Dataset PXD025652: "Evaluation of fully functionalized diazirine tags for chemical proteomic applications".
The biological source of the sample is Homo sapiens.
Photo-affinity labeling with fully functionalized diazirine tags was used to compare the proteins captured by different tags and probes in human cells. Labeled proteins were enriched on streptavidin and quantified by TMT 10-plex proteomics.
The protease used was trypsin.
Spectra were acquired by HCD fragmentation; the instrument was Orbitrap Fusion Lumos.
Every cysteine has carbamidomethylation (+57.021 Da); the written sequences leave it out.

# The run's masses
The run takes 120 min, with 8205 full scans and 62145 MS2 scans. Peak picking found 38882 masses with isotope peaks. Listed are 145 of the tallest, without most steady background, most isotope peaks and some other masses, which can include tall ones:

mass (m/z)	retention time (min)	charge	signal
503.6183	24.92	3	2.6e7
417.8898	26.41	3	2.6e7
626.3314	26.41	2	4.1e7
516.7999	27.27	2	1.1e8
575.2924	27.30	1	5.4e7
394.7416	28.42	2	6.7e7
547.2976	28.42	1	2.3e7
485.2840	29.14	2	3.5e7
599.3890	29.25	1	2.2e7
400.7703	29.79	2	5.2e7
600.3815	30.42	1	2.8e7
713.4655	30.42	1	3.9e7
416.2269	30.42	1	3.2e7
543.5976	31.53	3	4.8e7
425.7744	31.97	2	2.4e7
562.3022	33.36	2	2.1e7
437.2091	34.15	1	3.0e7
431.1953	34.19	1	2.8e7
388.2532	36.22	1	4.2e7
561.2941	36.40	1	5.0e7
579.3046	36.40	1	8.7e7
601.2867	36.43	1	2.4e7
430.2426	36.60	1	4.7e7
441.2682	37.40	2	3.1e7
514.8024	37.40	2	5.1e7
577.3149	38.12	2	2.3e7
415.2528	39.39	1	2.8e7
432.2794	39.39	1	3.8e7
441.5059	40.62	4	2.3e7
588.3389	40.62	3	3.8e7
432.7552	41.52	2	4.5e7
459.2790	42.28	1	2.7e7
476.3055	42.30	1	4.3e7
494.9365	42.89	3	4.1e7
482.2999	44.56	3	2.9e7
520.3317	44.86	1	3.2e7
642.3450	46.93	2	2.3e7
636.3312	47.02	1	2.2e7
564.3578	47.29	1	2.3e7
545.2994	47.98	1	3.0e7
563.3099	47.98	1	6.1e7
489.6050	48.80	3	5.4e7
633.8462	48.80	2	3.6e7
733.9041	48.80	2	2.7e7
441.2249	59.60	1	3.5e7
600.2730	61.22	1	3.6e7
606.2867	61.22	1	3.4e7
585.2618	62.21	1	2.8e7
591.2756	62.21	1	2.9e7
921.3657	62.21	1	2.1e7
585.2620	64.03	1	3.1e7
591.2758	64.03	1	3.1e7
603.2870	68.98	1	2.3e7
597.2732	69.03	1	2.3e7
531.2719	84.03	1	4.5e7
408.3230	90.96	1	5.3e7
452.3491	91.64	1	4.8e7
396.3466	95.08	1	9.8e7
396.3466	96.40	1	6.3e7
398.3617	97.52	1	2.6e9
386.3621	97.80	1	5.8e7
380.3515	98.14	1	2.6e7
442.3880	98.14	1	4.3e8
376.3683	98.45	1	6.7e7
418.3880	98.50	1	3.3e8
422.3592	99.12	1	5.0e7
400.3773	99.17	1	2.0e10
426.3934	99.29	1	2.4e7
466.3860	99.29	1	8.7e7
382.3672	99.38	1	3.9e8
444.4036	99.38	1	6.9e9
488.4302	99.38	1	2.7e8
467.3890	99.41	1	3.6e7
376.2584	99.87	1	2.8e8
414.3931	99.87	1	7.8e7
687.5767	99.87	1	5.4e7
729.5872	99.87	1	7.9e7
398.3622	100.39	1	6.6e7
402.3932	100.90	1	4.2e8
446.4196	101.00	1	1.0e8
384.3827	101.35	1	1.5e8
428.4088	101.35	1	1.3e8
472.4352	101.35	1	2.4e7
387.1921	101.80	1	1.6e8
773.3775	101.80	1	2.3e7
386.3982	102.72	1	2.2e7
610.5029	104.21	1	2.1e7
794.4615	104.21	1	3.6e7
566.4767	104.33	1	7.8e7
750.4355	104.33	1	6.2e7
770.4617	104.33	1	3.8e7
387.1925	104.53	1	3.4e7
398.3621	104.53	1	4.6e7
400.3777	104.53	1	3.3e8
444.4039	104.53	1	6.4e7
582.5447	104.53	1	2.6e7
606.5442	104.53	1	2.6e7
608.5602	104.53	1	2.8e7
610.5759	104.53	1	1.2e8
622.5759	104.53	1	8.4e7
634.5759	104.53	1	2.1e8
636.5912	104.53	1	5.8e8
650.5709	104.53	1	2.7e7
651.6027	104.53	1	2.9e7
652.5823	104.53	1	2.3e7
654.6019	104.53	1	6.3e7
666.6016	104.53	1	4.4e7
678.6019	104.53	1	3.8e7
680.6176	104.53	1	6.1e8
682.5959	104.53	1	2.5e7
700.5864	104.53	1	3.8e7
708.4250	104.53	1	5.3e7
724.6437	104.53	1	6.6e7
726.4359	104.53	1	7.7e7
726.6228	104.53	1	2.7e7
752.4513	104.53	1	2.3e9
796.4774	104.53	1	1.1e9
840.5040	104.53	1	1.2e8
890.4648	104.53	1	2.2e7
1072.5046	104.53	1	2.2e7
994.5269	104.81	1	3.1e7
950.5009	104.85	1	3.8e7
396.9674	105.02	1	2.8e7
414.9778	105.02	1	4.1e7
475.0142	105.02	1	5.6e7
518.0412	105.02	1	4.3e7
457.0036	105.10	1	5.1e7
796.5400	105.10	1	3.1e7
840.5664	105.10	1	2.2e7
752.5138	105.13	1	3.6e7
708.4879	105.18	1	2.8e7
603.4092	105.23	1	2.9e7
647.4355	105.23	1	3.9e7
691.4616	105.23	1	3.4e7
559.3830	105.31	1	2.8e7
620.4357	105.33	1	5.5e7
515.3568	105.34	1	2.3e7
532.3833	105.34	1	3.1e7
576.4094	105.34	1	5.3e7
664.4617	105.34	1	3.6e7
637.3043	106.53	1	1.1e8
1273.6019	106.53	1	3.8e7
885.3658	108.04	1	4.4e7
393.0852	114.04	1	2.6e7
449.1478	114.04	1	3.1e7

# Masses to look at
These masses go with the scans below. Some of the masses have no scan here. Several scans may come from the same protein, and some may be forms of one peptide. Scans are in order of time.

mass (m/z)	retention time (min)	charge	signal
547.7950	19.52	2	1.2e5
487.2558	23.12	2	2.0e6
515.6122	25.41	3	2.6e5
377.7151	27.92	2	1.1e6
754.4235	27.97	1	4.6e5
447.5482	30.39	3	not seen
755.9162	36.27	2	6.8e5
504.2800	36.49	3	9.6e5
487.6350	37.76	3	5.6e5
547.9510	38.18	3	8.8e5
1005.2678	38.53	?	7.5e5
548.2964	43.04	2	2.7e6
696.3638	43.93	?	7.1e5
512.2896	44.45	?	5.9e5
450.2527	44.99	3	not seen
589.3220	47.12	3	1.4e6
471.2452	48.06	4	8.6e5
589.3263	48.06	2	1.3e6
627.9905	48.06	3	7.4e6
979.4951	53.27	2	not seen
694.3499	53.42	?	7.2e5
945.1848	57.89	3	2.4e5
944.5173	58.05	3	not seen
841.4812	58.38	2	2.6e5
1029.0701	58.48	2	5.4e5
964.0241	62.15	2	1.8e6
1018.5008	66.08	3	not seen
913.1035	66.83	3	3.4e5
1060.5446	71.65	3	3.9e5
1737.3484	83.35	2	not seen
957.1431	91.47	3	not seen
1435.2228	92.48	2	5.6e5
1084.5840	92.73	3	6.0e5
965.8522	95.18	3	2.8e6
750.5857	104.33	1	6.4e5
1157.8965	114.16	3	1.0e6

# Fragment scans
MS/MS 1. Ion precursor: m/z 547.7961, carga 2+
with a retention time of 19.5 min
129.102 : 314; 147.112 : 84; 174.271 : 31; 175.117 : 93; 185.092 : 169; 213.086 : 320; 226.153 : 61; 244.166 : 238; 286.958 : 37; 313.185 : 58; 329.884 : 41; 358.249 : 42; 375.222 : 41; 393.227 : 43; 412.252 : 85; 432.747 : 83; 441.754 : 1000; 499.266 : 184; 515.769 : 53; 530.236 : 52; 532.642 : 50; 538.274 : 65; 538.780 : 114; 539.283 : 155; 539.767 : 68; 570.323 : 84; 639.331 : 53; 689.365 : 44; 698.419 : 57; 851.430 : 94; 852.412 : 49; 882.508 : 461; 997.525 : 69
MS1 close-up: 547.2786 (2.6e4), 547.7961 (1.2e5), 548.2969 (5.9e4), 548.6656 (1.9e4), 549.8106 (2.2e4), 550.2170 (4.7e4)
Hits:
- PDPSKSAPAPK | 99%
From: Histone H2B type 3-B (H2BC26, Q8N257)
Assignments: y1-H2O 129.102, y1 147.112, a2 185.092, b2 213.086, y2-H2O 226.153, y2 244.166, int. PSK 313.185, y8++ 393.227, y4 412.252, y9-H2O++ 432.747, y9++ 441.754, y10++ 499.266, p-H2O++ 538.780, p-NH3++ 539.283, y6 570.323, y7 698.419, b9 851.430, y9 882.508, y10 997.525

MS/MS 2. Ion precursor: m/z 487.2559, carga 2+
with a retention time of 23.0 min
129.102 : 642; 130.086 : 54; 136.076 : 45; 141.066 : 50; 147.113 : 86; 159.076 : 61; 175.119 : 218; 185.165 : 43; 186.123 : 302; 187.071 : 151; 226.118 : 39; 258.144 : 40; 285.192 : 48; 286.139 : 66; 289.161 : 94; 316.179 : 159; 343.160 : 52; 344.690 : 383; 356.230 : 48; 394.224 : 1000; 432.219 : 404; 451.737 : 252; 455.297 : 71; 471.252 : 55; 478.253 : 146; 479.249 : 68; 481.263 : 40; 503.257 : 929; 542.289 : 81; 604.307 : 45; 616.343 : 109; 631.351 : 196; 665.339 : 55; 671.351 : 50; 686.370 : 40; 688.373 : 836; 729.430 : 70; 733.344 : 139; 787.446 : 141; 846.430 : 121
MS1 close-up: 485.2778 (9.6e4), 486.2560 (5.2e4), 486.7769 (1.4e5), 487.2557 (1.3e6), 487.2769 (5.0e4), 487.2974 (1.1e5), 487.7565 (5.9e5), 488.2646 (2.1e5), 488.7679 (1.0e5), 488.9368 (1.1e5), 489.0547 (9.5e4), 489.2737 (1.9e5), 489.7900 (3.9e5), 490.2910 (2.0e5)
Hits:
- ADVGKAGAER | 99%
From: ADP/ATP translocase 2 (SLC25A5, P05141)
Assignments: a2 159.076, y1 175.119, int. GK 186.123, b2 187.071, a3 258.144, int. VGK 285.192, b3 286.139, y6++ 316.179, b4 343.160, y7++ 344.690, int. VGKA 356.230, y8++ 394.224, y4 432.219, y9++ 451.737, b5 471.252, p-H2O++ 478.253, y5 503.257, b6 542.289, y6 631.351, y7-NH3 671.351, y7 688.373, y8 787.446

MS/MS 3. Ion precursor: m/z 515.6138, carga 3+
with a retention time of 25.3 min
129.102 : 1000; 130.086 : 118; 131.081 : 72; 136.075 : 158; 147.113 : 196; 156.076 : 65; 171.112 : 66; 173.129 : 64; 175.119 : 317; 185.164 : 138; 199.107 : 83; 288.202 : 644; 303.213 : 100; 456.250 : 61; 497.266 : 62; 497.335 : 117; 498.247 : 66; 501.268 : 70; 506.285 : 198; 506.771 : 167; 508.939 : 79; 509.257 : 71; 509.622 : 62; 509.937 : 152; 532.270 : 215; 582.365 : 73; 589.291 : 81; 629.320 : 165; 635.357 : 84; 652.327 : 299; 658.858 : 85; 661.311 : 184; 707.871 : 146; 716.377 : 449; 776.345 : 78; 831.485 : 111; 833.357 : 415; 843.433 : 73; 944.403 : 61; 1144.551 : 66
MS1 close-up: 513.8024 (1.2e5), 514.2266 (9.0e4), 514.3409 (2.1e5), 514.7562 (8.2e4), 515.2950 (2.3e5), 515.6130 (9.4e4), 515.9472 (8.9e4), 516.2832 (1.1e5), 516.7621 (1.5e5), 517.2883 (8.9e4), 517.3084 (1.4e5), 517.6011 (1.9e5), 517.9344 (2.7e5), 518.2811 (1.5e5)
Hits:
- IKKTIQGDEEDLR | 99%
From: Alpha-soluble NSF attachment protein (NAPA, P54920)
Assignments: y1 175.119, y2 288.202, p-NH3+++ 509.937, y4 532.270, b11++ 629.320, y11++ 652.327, y5 661.311, y12-NH3++ 707.871, y12++ 716.377, y6 776.345, y7 833.357, y8-NH3 944.403

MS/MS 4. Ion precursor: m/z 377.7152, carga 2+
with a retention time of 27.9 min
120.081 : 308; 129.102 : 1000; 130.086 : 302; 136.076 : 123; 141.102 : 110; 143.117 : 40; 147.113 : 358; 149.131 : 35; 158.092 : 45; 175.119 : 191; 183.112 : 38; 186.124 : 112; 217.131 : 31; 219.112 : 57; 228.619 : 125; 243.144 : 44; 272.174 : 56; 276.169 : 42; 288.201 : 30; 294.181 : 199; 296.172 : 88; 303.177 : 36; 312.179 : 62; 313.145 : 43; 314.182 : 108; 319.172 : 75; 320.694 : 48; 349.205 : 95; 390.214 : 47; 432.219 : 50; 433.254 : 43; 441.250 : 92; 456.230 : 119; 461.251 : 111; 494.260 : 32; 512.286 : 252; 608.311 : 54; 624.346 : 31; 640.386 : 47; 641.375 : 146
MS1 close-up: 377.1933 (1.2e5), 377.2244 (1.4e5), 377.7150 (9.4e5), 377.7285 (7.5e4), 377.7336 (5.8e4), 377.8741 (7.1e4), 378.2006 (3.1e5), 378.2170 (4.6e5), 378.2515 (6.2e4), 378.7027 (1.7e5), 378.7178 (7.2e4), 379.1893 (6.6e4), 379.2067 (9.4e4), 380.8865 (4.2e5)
Hits:
- GGKAFFK | 99%
From: ADP/ATP translocase 2 (SLC25A5, P05141) (or a close relative)
Assignments: imm F 120.081, y1-H2O 129.102, y1-NH3 130.086, y1 147.113, int. GK 186.124, int. AF 219.112, b3 243.144, y2-H2O 276.169, y2 294.181, b4-H2O 296.172, y5-NH3++ 312.179, b4 314.182, y5++ 320.694, y6++ 349.205, a5 433.254, y3 441.250, b5 461.251, y4 512.286, y5 640.386

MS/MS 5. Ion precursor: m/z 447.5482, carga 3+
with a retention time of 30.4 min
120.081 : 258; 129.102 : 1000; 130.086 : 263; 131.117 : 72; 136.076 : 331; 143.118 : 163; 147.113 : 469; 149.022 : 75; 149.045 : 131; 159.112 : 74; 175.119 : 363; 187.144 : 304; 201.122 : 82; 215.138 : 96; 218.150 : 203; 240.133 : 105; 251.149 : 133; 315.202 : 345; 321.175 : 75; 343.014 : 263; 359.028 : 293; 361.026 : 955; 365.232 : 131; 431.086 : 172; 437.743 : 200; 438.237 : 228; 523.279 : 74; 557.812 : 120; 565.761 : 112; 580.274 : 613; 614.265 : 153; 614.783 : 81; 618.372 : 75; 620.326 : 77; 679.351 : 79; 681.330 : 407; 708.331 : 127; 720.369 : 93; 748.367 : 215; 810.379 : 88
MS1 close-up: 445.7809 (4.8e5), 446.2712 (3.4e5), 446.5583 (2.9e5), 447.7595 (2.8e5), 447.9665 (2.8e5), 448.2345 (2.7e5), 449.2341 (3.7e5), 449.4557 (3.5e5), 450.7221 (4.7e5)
Hits:
- LCEKMAQFDAK | 90%
From: Elongation factor 1-gamma (EEF1G, P26641)
Assignments: imm F 120.081, y1-H2O 129.102, y1-NH3 130.086, y1 147.113, y2-NH3 201.122, y2 218.150, y6 679.351, y7 810.379

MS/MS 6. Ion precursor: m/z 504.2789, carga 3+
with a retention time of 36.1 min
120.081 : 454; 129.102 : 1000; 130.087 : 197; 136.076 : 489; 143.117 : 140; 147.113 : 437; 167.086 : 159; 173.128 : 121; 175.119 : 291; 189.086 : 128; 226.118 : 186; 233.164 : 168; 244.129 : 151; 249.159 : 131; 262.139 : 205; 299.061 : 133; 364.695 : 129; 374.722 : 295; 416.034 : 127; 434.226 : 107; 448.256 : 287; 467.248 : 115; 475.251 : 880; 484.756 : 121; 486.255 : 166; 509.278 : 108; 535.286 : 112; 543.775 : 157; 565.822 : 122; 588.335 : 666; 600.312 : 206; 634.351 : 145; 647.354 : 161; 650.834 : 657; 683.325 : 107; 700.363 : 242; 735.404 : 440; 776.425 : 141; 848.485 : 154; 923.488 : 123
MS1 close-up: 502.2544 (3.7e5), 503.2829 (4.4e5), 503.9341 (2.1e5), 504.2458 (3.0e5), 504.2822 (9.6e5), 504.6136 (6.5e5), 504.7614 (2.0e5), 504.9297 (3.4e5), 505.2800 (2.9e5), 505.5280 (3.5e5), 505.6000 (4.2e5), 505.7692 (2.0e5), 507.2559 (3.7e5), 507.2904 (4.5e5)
Hits:
- DKYKQIFLGGVDK | 99%
From: ADP/ATP translocase 2 (SLC25A5, P05141) (or a close relative)
Assignments: imm F 120.081, y1-H2O 129.102, y1-NH3 130.087, imm Y 136.076, y1 147.113, b2-H2O 226.118, b2 244.129, y2 262.139, y5 475.251, b4 535.286, y6 588.335, y11++ 634.351, y7 735.404, b6 776.425, y8 848.485, b7 923.488

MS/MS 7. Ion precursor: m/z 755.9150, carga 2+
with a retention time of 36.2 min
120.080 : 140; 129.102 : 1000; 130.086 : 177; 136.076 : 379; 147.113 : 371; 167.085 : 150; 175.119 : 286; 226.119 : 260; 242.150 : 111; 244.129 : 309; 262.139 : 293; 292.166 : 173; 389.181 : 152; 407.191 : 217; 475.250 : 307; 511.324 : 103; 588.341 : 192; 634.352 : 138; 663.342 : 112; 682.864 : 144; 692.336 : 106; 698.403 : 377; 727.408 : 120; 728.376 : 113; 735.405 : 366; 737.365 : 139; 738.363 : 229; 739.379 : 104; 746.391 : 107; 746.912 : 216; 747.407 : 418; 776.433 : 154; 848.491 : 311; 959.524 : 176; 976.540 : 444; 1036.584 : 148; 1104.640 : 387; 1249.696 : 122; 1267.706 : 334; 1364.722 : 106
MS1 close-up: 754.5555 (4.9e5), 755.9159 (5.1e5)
Same neutral mass as scan 6, at another charge and at about the same time. Recurring here: that scan's b6, y1, y2, y5, y6, y7, y8 and y11++.
Hits:
- DKYKQIFLGGVDK | 99%
From: ADP/ATP translocase 2 (SLC25A5, P05141) (or a close relative)
Assignments: imm F 120.080, y1-H2O 129.102, y1-NH3 130.086, imm Y 136.076, y1 147.113, b2-H2O 226.119, int. QI 242.150, b2 244.129, y2 262.139, int. KY 292.166, b3-H2O 389.181, b3 407.191, y5 475.250, y6 588.341, y11++ 634.352, b5 663.342, b12++ 682.864, y12++ 698.403, y7 735.405, p-H2O++ 746.912, p-NH3++ 747.407, b6 776.433, y8 848.491, y9-NH3 959.524, y9 976.540, b8 1036.584, y10 1104.640, b11 1249.696, y11 1267.706, b12 1364.722

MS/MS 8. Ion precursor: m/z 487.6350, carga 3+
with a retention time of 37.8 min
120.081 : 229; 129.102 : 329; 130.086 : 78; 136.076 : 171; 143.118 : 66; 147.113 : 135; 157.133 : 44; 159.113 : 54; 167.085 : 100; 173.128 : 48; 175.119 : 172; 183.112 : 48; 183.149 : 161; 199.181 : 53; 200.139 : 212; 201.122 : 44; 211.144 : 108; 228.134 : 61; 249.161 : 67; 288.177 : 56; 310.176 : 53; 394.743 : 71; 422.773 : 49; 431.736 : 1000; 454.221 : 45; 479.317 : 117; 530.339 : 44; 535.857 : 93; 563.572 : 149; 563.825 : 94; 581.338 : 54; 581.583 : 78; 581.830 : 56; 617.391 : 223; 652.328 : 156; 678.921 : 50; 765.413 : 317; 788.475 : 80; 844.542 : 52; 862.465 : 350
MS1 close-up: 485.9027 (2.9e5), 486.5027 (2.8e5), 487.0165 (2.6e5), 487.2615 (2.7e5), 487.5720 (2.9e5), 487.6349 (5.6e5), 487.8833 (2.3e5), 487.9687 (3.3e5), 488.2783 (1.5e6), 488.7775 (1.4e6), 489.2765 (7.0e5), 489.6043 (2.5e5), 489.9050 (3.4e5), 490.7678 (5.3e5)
Hits:
- NLYIISVKGIKGR | 99%
From: Large ribosomal subunit protein uL14 (RPL23, P62829)
Assignments: imm Y 136.076, y1 175.119, a2 200.139, b2 228.134, y8++ 422.773, y9++ 479.317, y5 530.339, y10++ 535.857, y11++ 617.391, y8 844.542

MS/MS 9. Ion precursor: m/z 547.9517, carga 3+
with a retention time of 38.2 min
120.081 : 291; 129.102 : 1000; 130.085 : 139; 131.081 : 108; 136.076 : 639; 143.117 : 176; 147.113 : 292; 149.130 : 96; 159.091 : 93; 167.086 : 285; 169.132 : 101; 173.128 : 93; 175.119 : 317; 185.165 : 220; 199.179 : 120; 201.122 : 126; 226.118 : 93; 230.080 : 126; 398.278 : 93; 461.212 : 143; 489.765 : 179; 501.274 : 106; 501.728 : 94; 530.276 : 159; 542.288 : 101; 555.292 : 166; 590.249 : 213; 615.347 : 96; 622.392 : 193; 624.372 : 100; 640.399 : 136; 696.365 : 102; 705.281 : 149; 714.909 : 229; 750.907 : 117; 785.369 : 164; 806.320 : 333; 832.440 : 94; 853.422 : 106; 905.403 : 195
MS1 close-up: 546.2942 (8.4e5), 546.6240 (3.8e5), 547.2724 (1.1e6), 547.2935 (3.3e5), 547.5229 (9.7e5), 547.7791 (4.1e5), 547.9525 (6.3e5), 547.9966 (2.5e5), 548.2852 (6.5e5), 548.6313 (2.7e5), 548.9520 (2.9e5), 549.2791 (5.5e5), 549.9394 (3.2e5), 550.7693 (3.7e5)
Hits:
- ELKVGIPVTDEN[Deamidated]GNR | 60%
- ELKVGIPVTDENGN[Deamidated]R | 35%
These differ only in where the modification sits.
From: Sideroflexin-1 (SFXN1, Q9H9B4)
Assignments, taking the likeliest candidate: y1 175.119, int. LKVG 398.278, y4 461.212, y9++ 501.728, p-NH3+++ 542.288, y5 590.249, b6-H2O 622.392, b6 640.399, y6 705.281, y7 806.320, y8 905.403

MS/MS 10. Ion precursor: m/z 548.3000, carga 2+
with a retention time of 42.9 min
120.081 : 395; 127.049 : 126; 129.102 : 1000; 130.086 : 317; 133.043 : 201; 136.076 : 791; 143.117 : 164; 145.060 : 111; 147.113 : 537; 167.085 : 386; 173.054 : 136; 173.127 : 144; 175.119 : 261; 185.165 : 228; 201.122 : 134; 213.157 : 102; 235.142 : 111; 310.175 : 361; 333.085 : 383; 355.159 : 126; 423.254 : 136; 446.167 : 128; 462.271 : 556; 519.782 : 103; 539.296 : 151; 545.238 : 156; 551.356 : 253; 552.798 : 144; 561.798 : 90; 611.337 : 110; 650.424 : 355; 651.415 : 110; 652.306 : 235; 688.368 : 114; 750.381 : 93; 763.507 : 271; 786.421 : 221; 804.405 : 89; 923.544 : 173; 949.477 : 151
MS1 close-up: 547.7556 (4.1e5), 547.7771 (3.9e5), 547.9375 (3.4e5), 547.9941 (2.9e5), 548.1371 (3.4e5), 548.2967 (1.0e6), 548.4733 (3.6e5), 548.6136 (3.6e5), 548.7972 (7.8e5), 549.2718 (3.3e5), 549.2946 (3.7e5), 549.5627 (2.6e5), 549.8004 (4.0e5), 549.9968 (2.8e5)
Hits:
- GDCLVKIYK | 90%
From: ADP/ATP translocase 2 (SLC25A5, P05141)
Assignments: y1-H2O 129.102, y1-NH3 130.086, imm C(cam) 133.043, imm Y 136.076, a2 145.060, y1 147.113, b2 173.054, int. LV-CO 185.165, int. LV 213.157, y2 310.175, b3 333.085, y3 423.254, b4 446.167, y7++ 462.271, y8++ 519.782, p-H2O++ 539.296, b5 545.238, y4 551.356, y5 650.424, y6 763.507, b7 786.421, y7 923.544, b8 949.477

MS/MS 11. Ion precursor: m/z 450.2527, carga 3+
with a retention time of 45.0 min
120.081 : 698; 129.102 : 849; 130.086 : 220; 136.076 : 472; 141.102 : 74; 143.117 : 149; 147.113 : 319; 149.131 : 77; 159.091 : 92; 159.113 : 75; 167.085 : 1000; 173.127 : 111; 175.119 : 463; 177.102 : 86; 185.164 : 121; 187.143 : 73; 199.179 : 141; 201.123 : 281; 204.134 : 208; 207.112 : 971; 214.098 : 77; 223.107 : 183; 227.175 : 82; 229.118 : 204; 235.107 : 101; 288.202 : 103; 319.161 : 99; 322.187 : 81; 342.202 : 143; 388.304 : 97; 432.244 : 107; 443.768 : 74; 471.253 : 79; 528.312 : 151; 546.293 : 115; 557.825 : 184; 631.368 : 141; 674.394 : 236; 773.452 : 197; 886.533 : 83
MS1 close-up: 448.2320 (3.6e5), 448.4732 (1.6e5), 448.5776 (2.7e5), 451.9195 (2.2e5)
Hits:
- SFDLLVKNLN[Deamidated]GK | 99%
From: Calcyclin-binding protein (CACYBP, Q9HB71)
Assignments: imm F 120.081, y1-H2O 129.102, y1-NH3 130.086, y1 147.113, int. LL-CO 199.179, int. DL-CO 201.123, y2 204.134, a2 207.112, int. LL 227.175, int. DL 229.118, b2 235.107, y3 319.161, int. DLL 342.202, y4 432.244, y8++ 443.768, int. KNLN[Deamidated] 471.253, y5 546.293, y10++ 557.825, y11++ 631.368, y7 773.452, y8 886.533

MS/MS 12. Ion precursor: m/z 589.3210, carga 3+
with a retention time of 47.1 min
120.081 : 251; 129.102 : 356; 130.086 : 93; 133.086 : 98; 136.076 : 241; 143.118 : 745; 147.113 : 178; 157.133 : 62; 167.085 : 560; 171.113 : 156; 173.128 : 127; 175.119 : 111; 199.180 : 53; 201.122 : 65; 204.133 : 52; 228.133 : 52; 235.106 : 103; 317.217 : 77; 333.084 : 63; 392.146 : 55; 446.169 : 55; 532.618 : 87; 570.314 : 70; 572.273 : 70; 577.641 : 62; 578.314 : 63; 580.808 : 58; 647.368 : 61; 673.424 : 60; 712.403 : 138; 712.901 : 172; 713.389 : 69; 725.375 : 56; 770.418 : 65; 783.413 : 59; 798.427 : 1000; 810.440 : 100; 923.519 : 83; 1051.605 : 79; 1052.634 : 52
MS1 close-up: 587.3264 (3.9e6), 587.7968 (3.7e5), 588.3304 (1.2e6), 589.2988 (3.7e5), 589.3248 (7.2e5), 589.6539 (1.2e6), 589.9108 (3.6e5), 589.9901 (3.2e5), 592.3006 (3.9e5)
Hits:
- GLGDCLVKIYKSDGIK | 99%
From: ADP/ATP translocase 2 (SLC25A5, P05141)
Assignments: y1-H2O 129.102, y1-NH3 130.086, imm Y 136.076, a2 143.118, y1 147.113, b2 171.113, b3 228.133, y3 317.217, int. GDC 333.084, int. LGDC 446.169, y14+++ 532.618, y15+++ 570.314, y6 647.368, y12++ 712.403, y12++ M+1 712.901, b13++ 725.375, y14++ 798.427, y7 810.440, y8 923.519, y9 1051.605

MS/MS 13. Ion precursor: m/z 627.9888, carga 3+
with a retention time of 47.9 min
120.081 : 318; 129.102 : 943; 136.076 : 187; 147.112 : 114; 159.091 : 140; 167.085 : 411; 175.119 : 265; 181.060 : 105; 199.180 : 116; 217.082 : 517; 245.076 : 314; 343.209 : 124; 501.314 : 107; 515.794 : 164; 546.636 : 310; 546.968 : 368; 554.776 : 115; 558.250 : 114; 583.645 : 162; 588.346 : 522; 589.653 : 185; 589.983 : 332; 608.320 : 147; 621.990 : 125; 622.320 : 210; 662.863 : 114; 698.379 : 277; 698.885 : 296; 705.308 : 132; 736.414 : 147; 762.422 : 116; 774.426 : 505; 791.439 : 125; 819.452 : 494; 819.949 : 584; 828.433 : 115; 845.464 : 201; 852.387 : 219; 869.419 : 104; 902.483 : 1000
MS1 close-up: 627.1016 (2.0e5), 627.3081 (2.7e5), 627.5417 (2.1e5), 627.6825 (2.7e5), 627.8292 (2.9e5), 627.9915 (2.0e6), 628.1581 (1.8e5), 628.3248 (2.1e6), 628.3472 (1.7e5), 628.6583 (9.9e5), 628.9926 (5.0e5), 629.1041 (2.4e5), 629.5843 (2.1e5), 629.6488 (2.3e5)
Hits:
- DEGGKAFFKGAWSNVLR | 99%
From: ADP/ATP translocase 2 (SLC25A5, P05141) (or a close relative)
Assignments: imm F 120.081, imm W 159.091, y1 175.119, a2 217.082, b2 245.076, y4 501.314, y9++ 515.794, y15+++ 546.636, y15+++ M+1 546.968, b11++ 554.776, b6 558.250, y5 588.346, y16+++ 589.653, y16+++ M+1 589.983, p-H2O+++ 621.990, p-NH3+++ 622.320, y11++ 662.863, y12++ 698.379, y12++ M+1 698.885, y13++ 762.422, y6 774.426, y15++ 819.452, y15++ M+1 819.949, y7-NH3 828.433, y7 845.464, b8 852.387, y8 902.483

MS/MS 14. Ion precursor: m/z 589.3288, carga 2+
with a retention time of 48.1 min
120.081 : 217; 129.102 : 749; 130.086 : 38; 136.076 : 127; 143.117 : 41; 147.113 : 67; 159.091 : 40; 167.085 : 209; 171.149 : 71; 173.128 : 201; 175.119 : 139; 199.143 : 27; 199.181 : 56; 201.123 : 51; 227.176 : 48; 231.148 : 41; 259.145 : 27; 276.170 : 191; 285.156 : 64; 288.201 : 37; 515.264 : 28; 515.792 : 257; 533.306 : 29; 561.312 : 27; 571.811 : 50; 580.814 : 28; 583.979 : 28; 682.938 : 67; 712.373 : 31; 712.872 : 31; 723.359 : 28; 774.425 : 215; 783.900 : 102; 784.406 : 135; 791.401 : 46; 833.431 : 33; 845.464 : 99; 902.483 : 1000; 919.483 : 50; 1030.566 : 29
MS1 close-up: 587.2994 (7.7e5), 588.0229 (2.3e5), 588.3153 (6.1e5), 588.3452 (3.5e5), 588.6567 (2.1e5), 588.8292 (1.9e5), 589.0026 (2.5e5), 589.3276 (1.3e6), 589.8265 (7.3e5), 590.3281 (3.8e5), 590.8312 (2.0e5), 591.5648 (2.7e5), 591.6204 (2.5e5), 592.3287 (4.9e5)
Relative to scan 13, the neutral mass is about 704.30 Da lighter. The two peak together, so the shorter may have broken off the longer in the ion source. The peaks in common include scan 13's y1, y6, y7, y8 and y9++.
Hits:
- FKGAWSNVLR | 99%
From: ADP/ATP translocase 2 (SLC25A5, P05141) (or a close relative)
Assignments: imm F 120.081, imm W 159.091, y1 175.119, b2-NH3 259.145, b2 276.170, y2 288.201, y9++ 515.792, p-NH3++ 580.814, y6 774.425, y7 845.464, y8 902.483

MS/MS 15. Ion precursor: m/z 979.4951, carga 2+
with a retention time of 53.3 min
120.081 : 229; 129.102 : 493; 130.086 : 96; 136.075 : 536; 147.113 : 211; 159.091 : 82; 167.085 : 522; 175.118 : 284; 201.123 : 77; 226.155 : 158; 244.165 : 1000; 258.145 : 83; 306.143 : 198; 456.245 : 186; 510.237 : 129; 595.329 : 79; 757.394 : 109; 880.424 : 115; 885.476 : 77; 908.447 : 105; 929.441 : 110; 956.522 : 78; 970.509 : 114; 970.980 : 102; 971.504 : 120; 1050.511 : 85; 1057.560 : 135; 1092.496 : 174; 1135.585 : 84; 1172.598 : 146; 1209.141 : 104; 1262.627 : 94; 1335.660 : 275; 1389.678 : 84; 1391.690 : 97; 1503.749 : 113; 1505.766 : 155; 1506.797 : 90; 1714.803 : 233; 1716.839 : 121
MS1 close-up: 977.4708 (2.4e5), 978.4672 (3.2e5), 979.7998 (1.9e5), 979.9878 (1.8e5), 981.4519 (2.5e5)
Hits:
- AAYFGIYDTAKGMLPDPK | 90%
From: ADP/ATP translocase 2 (SLC25A5, P05141)
Assignments: imm F 120.081, y1-H2O 129.102, y1-NH3 130.086, imm Y 136.075, y1 147.113, y2-H2O 226.155, y2 244.165, b3 306.143, y4 456.245, b5 510.237, y7 757.394, y8 885.476, y16++ 908.447, y9 956.522, p-NH3++ 970.980, y10 1057.560, y11 1172.598, y12 1335.660, b13 1389.678, y14 1505.766, b16 1714.803

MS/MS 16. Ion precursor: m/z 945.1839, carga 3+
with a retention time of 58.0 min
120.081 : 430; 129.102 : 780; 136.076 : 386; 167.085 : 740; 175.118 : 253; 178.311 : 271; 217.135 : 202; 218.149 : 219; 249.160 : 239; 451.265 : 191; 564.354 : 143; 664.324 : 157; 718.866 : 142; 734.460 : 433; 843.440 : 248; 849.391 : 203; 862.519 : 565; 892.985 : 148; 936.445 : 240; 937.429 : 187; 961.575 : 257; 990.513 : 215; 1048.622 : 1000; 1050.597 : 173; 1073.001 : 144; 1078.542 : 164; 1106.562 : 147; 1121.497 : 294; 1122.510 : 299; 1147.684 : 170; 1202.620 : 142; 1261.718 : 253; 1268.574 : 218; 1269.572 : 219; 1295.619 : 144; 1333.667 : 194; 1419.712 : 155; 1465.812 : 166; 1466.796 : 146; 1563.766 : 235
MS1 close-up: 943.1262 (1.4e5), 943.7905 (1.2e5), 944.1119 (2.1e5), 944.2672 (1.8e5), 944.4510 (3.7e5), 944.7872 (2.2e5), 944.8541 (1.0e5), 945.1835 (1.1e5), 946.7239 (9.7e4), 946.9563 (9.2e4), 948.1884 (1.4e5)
Hits:
- IYKSDGIKGLYQGFNVSVQGIIIYR at M+2 | 45%
- IYKSDGIKGLYQ[Deamidated]GFNVSVQGIIIYR at M+1 | 35%
- IYKSDGIKGLYQGFN[Deamidated]VSVQGIIIYR at M+1 | 15%
Deamidation and a 13C precursor both add about 1 Da.
From: ADP/ATP translocase 2 (SLC25A5, P05141)
Assignments, taking the likeliest candidate: imm F 120.081, imm Y 136.076, y1 175.118, a2 249.160, y3 451.265, y4 564.354, b6 664.324, y6 734.460, y7 862.519, y8 961.575, y9 1048.622, y10 1147.684, y11 1261.718, y13 1465.812

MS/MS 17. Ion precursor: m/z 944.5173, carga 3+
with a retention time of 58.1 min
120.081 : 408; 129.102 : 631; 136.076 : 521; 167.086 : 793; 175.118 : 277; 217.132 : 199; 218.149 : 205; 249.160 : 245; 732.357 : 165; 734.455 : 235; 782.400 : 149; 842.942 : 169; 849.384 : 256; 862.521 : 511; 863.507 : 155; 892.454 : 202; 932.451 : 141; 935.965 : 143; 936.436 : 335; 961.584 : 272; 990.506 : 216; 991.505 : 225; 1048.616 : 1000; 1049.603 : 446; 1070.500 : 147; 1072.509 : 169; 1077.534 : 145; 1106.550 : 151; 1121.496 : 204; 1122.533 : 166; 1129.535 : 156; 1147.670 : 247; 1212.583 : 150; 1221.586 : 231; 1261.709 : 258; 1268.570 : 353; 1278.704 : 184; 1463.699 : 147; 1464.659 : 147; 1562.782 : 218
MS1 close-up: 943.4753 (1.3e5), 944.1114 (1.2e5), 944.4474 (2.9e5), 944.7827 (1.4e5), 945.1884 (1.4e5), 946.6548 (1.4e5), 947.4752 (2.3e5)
Hits:
- IYKSDGIKGLYQGFNVSVQGIIIYR | 90%
From: ADP/ATP translocase 2 (SLC25A5, P05141)
Assignments: imm F 120.081, imm Y 136.076, y1 175.118, a2 249.160, y6 734.455, b15++ 842.942, y7 862.521, y8 961.584, y9 1048.616, y10 1147.670, y11 1261.709

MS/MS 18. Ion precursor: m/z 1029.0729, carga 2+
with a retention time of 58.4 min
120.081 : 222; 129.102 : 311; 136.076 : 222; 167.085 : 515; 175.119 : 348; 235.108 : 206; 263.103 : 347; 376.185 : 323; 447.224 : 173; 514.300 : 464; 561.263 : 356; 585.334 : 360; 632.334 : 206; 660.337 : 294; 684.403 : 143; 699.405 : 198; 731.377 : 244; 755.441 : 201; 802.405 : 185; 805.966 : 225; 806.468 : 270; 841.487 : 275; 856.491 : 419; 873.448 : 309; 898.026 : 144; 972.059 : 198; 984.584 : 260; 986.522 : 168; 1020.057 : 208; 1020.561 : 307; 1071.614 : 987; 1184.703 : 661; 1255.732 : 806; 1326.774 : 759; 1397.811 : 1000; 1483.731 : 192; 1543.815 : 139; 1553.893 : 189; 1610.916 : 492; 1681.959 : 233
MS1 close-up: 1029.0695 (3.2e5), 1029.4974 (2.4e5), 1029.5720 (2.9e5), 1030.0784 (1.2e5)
Hits:
- DFLAGGVAAAISKTAVAPIER | 99%
From: ADP/ATP translocase 2 (SLC25A5, P05141)
Assignments: imm F 120.081, y1 175.119, a2 235.108, b2 263.103, b3 376.185, b4 447.224, y4 514.300, b6 561.263, y5 585.334, b7 660.337, y6 684.403, y14++ 699.405, b8 731.377, y7 755.441, b9 802.405, y17++ 805.966, y17++ M+1 806.468, y18++ 841.487, y8 856.491, b10 873.448, y19++ 898.026, y9 984.584, b11 986.522, p-H2O++ 1020.057, p-NH3++ 1020.561, y10 1071.614, y11 1184.703, y12 1255.732, y13 1326.774, y14 1397.811, y16 1553.893, y17 1610.916, y18 1681.959

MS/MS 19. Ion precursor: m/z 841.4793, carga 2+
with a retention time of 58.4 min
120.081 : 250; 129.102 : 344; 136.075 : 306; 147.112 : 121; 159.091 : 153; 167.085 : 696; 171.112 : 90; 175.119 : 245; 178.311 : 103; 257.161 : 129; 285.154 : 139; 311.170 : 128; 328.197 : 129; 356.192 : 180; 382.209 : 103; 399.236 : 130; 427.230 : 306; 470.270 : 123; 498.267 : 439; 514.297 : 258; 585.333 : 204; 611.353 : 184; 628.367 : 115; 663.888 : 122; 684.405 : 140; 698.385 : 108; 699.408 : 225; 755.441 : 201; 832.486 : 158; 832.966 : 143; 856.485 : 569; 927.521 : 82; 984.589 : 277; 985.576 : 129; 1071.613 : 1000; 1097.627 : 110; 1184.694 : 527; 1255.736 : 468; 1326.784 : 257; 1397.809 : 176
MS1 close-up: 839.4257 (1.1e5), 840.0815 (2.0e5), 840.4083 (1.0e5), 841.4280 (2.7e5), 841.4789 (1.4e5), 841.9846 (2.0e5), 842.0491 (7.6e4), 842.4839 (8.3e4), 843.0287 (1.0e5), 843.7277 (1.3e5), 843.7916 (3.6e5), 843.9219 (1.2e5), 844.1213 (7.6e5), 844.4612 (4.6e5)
Against scan 18, this peptide measures about 375.19 Da lighter. Recurring here: scan 18's y8, y9, y10, y11, y12, y13, y14 and y14++. Moved by the same mass: scan 18's b7 to 285.154 (b4 here), b8 to 356.192 (b5 here), b10 to 498.267 (b7 here).
Hits:
- AGGVAAAISKTAVAPIER | 99%
From: ADP/ATP translocase 2 (SLC25A5, P05141)
Assignments: int. VA 171.112, y1 175.119, a4 257.161, b4 285.154, a5 328.197, b5 356.192, y3-H2O 399.236, b6 427.230, a7 470.270, b7 498.267, y4 514.297, y5 585.333, b8 611.353, y12++ 628.367, y13++ 663.888, y6 684.405, b9 698.385, y14++ 699.408, y7 755.441, p-H2O++ 832.486, p-NH3++ 832.966, y8 856.485, b11 927.521, y9 984.589, y10 1071.613, b13 1097.627, y11 1184.694, y12 1255.736, y13 1326.784, y14 1397.809

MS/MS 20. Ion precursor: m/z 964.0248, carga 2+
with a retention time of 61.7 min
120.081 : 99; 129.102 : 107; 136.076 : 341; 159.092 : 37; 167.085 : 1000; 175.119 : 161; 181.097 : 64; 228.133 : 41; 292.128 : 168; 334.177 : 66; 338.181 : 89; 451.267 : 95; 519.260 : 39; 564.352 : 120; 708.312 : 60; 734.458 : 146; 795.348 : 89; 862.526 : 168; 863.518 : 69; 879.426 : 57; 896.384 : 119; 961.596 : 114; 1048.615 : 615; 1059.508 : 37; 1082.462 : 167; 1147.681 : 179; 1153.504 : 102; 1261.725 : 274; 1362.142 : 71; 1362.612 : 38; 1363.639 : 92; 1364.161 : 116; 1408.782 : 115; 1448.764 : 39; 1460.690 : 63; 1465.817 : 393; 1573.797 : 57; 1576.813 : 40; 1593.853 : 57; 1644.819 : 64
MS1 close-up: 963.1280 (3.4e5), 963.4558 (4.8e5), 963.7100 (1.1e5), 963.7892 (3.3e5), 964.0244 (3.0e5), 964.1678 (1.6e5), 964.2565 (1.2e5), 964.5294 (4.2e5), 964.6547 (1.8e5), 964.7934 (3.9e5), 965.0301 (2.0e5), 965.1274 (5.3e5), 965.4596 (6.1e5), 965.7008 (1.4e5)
Against scan 17, the neutral mass is about 904.50 Da lighter. Shared peaks include that scan's y1, y6, y7, y8, y9, y10 and y11.
Hits:
- GLYQGFNVSVQGIIIYR | 99%
From: ADP/ATP translocase 2 (SLC25A5, P05141) (or a close relative)
Assignments: imm F 120.081, imm Y 136.076, y1 175.119, int. VQ 228.133, int. YQ 292.128, b3 334.177, y2 338.181, y3 451.267, b5 519.260, y4 564.352, y6 734.458, y7 862.526, b8 879.426, y8 961.596, y9 1048.615, y10 1147.681, y11 1261.725, y12 1408.782, y13 1465.817, y14 1593.853

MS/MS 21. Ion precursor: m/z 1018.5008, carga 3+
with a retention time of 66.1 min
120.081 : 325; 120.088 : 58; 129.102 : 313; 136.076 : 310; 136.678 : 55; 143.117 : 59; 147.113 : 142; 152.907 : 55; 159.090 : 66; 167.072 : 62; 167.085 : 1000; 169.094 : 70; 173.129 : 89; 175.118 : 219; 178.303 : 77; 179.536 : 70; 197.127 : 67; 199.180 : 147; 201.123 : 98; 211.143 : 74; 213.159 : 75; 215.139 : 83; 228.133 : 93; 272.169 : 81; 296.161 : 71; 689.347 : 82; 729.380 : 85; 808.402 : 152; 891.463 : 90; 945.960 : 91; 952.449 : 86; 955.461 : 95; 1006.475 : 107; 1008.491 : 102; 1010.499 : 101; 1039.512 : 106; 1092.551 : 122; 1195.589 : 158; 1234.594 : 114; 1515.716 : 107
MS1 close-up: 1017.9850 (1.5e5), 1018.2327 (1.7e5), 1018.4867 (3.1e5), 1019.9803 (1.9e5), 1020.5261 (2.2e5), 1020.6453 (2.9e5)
Hits: no peptide assigned

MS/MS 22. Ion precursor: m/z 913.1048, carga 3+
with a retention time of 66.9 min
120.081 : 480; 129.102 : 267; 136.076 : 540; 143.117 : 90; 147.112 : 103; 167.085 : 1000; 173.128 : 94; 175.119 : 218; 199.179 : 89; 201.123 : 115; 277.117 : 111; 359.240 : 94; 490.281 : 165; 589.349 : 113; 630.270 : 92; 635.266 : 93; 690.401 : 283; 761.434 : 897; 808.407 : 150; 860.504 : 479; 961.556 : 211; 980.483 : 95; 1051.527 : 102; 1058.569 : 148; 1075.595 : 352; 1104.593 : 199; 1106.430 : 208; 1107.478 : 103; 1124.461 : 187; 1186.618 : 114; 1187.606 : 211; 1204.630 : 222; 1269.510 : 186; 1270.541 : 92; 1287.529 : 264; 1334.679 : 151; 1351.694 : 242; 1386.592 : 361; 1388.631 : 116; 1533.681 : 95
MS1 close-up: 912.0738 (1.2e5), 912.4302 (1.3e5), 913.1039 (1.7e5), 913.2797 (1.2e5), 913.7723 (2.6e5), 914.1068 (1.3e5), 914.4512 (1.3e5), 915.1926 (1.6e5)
Hits:
- YNYHLDSSGSYVFENTVATVMALR | 99%
From: Alanine--tRNA ligase, cytoplasmic (AARS1, P49588)
Assignments: imm F 120.081, imm Y 136.076, int. TV-CO 173.128, y1 175.119, int. TV 201.123, int. FE 277.117, y3 359.240, y4 490.281, y5 589.349, b11-H2O++ 635.266, y6 690.401, y7 761.434, y8 860.504, y9 961.556, y10-NH3 1058.569, y10 1075.595, b10 1124.461, y11-H2O 1186.618, y11-NH3 1187.606, y11 1204.630, b11-H2O 1269.510, b11 1287.529, y12-NH3 1334.679, y12 1351.694, b12 1386.592, b13 1533.681

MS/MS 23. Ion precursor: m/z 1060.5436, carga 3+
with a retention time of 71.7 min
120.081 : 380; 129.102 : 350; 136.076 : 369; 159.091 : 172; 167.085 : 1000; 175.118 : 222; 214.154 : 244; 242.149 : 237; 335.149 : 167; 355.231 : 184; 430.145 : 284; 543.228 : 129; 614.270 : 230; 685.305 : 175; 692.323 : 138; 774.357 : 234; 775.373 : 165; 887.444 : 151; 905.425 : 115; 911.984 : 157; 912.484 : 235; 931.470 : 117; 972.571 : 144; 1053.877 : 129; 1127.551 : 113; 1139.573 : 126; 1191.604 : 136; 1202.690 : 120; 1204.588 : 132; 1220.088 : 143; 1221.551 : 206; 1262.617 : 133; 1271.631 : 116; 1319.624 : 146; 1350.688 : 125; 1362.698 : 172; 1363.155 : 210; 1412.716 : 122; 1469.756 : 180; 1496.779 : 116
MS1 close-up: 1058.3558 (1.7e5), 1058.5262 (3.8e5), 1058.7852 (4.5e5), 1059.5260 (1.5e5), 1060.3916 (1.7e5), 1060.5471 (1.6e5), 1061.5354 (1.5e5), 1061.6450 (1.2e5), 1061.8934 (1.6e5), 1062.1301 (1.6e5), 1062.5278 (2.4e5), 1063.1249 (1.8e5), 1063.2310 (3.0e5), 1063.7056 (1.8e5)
Hits:
- QILVGDIGDTVEDPYTSFVKLLPLNDCR at M+2 | 90%
From: Cofilin-2 (CFL2, Q9Y281)
Assignments: imm F 120.081, imm Y 136.076, y1 175.118, a2 214.154, b2 242.149, y2 335.149, b3 355.231, y6 774.357, y7 887.444, y15++ 911.984, y15++ M+1 912.484, p-H2O+++ 1053.877, y20++ 1191.604, y21++ 1220.088

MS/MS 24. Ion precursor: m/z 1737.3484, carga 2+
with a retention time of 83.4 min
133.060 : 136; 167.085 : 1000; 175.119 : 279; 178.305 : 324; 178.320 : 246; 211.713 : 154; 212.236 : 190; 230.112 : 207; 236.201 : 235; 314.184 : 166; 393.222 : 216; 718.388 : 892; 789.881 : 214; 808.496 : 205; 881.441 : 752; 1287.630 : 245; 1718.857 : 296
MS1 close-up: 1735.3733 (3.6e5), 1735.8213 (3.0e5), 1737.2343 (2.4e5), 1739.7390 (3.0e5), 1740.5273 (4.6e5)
Hits:
- TQFWLYFAGNLASGGAAGATSLCFVYPLDFAR at M+2 | 55%
From: ADP/ATP translocase 2 (SLC25A5, P05141), if the peptide is right
Assignments: y1 175.119, b2 230.112, y3 393.222, y6 718.388, y7 881.441, y10 1287.630

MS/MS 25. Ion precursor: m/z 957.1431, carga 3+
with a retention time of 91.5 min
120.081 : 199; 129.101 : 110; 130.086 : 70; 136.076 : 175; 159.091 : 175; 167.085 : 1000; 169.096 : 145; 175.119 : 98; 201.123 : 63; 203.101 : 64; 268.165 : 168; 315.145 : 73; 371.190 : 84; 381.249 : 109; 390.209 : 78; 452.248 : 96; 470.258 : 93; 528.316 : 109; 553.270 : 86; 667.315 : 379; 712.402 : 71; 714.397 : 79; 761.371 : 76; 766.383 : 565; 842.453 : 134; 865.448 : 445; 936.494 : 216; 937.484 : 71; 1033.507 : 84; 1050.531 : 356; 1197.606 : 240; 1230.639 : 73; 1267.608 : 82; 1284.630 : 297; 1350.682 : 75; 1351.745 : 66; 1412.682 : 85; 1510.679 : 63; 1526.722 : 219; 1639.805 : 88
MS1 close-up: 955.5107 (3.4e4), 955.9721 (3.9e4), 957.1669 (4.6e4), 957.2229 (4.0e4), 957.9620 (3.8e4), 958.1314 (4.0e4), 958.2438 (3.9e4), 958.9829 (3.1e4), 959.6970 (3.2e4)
Hits:
- TTPAVLFWQWINQSFNAVVNYTNR | 90%
From: Sideroflexin-1 (SFXN1, Q9H9B4)
Assignments: imm F 120.081, imm Y 136.076, imm W 159.091, int. PA 169.096, y1 175.119, b2 203.101, int. PAV 268.165, int. WQ 315.145, b4 371.190, int. PAVL 381.249, y3 390.209, b5-H2O 452.248, b5 470.258, int. PAVLF 528.316, y4 553.270, y5 667.315, b7-H2O 712.402, int. PAVLFW 714.397, y6 766.383, y7 865.448, y8 936.494, y9-NH3 1033.507, y9 1050.531, y10 1197.606, b10 1230.639, y11-NH3 1267.608, y11 1284.630, y12 1412.682, y13 1526.722, y14 1639.805

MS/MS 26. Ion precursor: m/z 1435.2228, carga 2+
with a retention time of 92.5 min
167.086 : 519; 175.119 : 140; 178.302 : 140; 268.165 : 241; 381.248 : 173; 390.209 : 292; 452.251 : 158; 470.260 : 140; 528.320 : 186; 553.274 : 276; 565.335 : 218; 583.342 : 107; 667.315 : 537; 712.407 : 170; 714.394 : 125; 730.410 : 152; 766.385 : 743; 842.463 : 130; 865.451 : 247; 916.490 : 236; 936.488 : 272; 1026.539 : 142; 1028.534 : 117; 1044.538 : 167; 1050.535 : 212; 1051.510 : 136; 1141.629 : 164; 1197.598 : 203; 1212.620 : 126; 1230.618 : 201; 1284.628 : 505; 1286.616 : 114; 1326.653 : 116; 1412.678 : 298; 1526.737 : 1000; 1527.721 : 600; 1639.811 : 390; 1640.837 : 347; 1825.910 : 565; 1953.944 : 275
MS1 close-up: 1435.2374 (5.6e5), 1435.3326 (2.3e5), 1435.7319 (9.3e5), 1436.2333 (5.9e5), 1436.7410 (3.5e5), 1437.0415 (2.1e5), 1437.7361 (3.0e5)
The same neutral mass as scan 25, in a different charge state. Shared peaks include that scan's y7, y8, y9, y10, y11, y12, y13 and y14.
Hits:
- TTPAVLFWQWINQSFNAVVNYTNR | 99%
From: Sideroflexin-1 (SFXN1, Q9H9B4)
Assignments: y1 175.119, int. PAV 268.165, int. PAVL 381.248, y3 390.209, b5-H2O 452.251, b5 470.260, int. PAVLF 528.320, y4 553.274, b6-H2O 565.335, b6 583.342, y5 667.315, b7-H2O 712.407, int. PAVLFW 714.394, b7 730.410, y6 766.385, y7 865.451, b8 916.490, y8 936.488, b9-H2O 1026.539, b9 1044.538, y9 1050.535, y10 1197.598, b10-H2O 1212.620, b10 1230.618, y11 1284.628, y12 1412.678, y13 1526.737, y14 1639.811, y15 1825.910, y16 1953.944

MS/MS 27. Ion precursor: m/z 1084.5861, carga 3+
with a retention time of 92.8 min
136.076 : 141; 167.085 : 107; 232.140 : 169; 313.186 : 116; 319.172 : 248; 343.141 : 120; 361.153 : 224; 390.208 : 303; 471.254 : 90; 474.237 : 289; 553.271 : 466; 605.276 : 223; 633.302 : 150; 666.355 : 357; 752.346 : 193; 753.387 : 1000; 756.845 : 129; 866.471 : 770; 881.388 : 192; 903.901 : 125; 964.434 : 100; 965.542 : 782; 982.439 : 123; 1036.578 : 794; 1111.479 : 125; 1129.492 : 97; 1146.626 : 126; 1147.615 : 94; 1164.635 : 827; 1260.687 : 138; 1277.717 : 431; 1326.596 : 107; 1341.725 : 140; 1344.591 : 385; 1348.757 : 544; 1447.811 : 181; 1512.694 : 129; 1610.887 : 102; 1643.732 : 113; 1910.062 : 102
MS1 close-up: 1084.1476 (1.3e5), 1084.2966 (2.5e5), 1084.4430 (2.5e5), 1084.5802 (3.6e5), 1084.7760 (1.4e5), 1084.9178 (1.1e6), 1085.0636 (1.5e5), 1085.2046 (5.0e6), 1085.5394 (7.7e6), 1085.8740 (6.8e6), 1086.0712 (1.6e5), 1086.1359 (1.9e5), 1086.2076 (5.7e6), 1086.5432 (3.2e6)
Hits:
- VGATAAVYSAAILEYLTAEVLELAGNASKDLK | 60%
From: Histone H2A.Z (H2AZ1, P0C0S5) (or a close relative), if the peptide is right
Assignments: imm Y 136.076, b6 471.254, y25++ 1341.725

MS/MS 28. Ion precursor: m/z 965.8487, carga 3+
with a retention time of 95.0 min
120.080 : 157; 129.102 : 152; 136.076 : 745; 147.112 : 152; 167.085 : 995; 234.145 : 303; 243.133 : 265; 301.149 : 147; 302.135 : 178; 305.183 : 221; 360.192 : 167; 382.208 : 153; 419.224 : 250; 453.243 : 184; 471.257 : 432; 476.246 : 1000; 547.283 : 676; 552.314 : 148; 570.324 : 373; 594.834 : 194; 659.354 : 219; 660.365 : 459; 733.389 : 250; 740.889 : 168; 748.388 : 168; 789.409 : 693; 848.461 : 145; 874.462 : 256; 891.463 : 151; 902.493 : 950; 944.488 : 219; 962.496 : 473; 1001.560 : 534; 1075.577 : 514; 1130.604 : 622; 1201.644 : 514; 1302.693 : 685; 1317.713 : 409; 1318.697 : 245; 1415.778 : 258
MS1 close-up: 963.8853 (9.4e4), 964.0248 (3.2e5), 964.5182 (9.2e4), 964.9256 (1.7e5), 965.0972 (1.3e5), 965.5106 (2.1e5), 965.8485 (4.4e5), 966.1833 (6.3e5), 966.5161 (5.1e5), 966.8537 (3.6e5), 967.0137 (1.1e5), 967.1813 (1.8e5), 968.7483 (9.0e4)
Hits:
- VGATAAVYSAAILEYLTAEVLELAGNASK | 99%
From: Histone H2A.Z (H2AZ1, P0C0S5) (or a close relative)
Assignments: a2 129.102, imm Y 136.076, y1 147.112, y2 234.145, int. LE 243.133, int. GATA 301.149, int. TAE 302.135, y3 305.183, b5-H2O 382.208, y4 419.224, b6-H2O 453.243, b6 471.257, y5 476.246, y6 547.283, b7-H2O 552.314, b7 570.324, y7 660.365, b8 733.389, y8 789.409, b10 891.463, y9 902.493, b11-H2O 944.488, b11 962.496, y10 1001.560, b12 1075.577, y11 1130.604, y12 1201.644, y13 1302.693, b14 1317.713, y14 1415.778

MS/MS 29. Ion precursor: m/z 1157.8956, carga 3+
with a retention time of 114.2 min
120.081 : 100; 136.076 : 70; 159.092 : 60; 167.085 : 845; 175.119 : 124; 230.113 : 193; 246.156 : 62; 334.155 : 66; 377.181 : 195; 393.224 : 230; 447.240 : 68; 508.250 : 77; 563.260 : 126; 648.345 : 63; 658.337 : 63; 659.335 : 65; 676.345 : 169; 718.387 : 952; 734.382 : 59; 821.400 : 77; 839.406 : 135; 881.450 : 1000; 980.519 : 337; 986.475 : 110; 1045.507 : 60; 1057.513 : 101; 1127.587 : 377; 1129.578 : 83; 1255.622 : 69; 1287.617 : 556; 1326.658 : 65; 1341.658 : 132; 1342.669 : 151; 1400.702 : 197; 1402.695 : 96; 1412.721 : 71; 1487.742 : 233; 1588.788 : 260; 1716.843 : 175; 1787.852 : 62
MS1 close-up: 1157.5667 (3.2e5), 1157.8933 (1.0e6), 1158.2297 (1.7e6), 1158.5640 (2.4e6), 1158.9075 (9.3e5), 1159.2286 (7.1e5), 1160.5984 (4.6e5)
Hits:
- TQFWLYFAGNLASGGAAGATSLCFVYPLDFAR | 99%
From: ADP/ATP translocase 2 (SLC25A5, P05141)
Assignments: imm F 120.081, imm Y 136.076, imm W 159.092, y1 175.119, b2 230.113, y2 246.156, int. FW 334.155, b3 377.181, y3 393.224, int. FWL 447.240, y4 508.250, b4 563.260, a5 648.345, b5-H2O 658.337, b5 676.345, y6 718.387, b6-H2O 821.400, b6 839.406, y7 881.450, y8 980.519, b7 986.475, b8 1057.513, y9 1127.587, y10 1287.617, b11 1341.658, b11 M+1 1342.669, y11 1400.702, y12 1487.742, y13 1588.788, y15 1716.843

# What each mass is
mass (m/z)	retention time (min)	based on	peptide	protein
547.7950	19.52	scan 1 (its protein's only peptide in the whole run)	PDPSKSAPAPK	H2BC26 (rests on one peptide)
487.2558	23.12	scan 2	ADVGKAGAER	SLC25A5
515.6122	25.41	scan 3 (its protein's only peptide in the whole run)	IKKTIQGDEEDLR	NAPA (rests on one peptide)
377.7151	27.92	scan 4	GGKAFFK	SLC25A5 (or a close relative)
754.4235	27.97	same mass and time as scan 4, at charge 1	GGKAFFK	SLC25A5 (or a close relative)
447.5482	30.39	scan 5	LCEKMAQFDAK	EEF1G
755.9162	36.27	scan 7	DKYKQIFLGGVDK	SLC25A5 (or a close relative)
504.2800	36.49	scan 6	DKYKQIFLGGVDK	SLC25A5 (or a close relative)
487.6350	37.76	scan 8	NLYIISVKGIKGR	RPL23
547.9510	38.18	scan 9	ELKVGIPVTDEN[Deamidated]GNR (site uncertain)	SFXN1
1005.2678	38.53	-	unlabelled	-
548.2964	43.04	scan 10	GDCLVKIYK	SLC25A5
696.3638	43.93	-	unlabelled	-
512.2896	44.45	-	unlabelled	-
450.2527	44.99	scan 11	SFDLLVKNLN[Deamidated]GK	CACYBP
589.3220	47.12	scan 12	GLGDCLVKIYKSDGIK	SLC25A5
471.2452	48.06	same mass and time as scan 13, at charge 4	DEGGKAFFKGAWSNVLR	SLC25A5 (or a close relative)
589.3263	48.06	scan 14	FKGAWSNVLR	SLC25A5 (or a close relative)
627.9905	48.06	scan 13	DEGGKAFFKGAWSNVLR	SLC25A5 (or a close relative)
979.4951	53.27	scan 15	AAYFGIYDTAKGMLPDPK	SLC25A5
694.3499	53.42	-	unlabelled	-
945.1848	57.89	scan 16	IYKSDGIKGLYQGFNVSVQGIIIYR at M+2 (uncertain)	SLC25A5
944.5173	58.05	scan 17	IYKSDGIKGLYQGFNVSVQGIIIYR	SLC25A5
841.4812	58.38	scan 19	AGGVAAAISKTAVAPIER	SLC25A5
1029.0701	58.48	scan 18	DFLAGGVAAAISKTAVAPIER	SLC25A5
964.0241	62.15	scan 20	GLYQGFNVSVQGIIIYR	SLC25A5 (or a close relative)
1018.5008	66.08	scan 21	unlabelled	-
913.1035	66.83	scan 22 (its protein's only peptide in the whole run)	YNYHLDSSGSYVFENTVATVMALR	AARS1 (rests on one peptide)
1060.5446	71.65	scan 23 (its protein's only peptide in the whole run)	QILVGDIGDTVEDPYTSFVKLLPLNDCR at M+2	CFL2 (rests on one peptide)
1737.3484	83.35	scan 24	TQFWLYFAGNLASGGAAGATSLCFVYPLDFAR at M+2 (uncertain)	SLC25A5, if the peptide is right
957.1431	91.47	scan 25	TTPAVLFWQWINQSFNAVVNYTNR	SFXN1
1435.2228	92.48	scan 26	TTPAVLFWQWINQSFNAVVNYTNR	SFXN1
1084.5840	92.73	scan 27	VGATAAVYSAAILEYLTAEVLELAGNASKDLK (uncertain)	H2AZ1 (or a close relative), if the peptide is right
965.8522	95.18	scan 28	VGATAAVYSAAILEYLTAEVLELAGNASK	H2AZ1 (or a close relative)
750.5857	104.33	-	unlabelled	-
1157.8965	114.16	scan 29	TQFWLYFAGNLASGGAAGATSLCFVYPLDFAR	SLC25A5

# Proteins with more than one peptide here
- Scans 2, 4, 6, 7, 10, 12, 13, 14, 15, 16, 17, 18, 19, 20 and 29: 13 peptides of ADP/ATP translocase 2 (SLC25A5, P05141). These scans cover residues 11-31, 93-105, 107-138, 143-152, 156-206 and 264-280 of its 298 residues. 5 of the peptides could also come from a close relative. Scan 24 may belong here too.
- Scans 9, 25 and 26: 2 peptides of Sideroflexin-1 (SFXN1, Q9H9B4). These scans cover residues 113-136 and 200-214 of its 322 residues.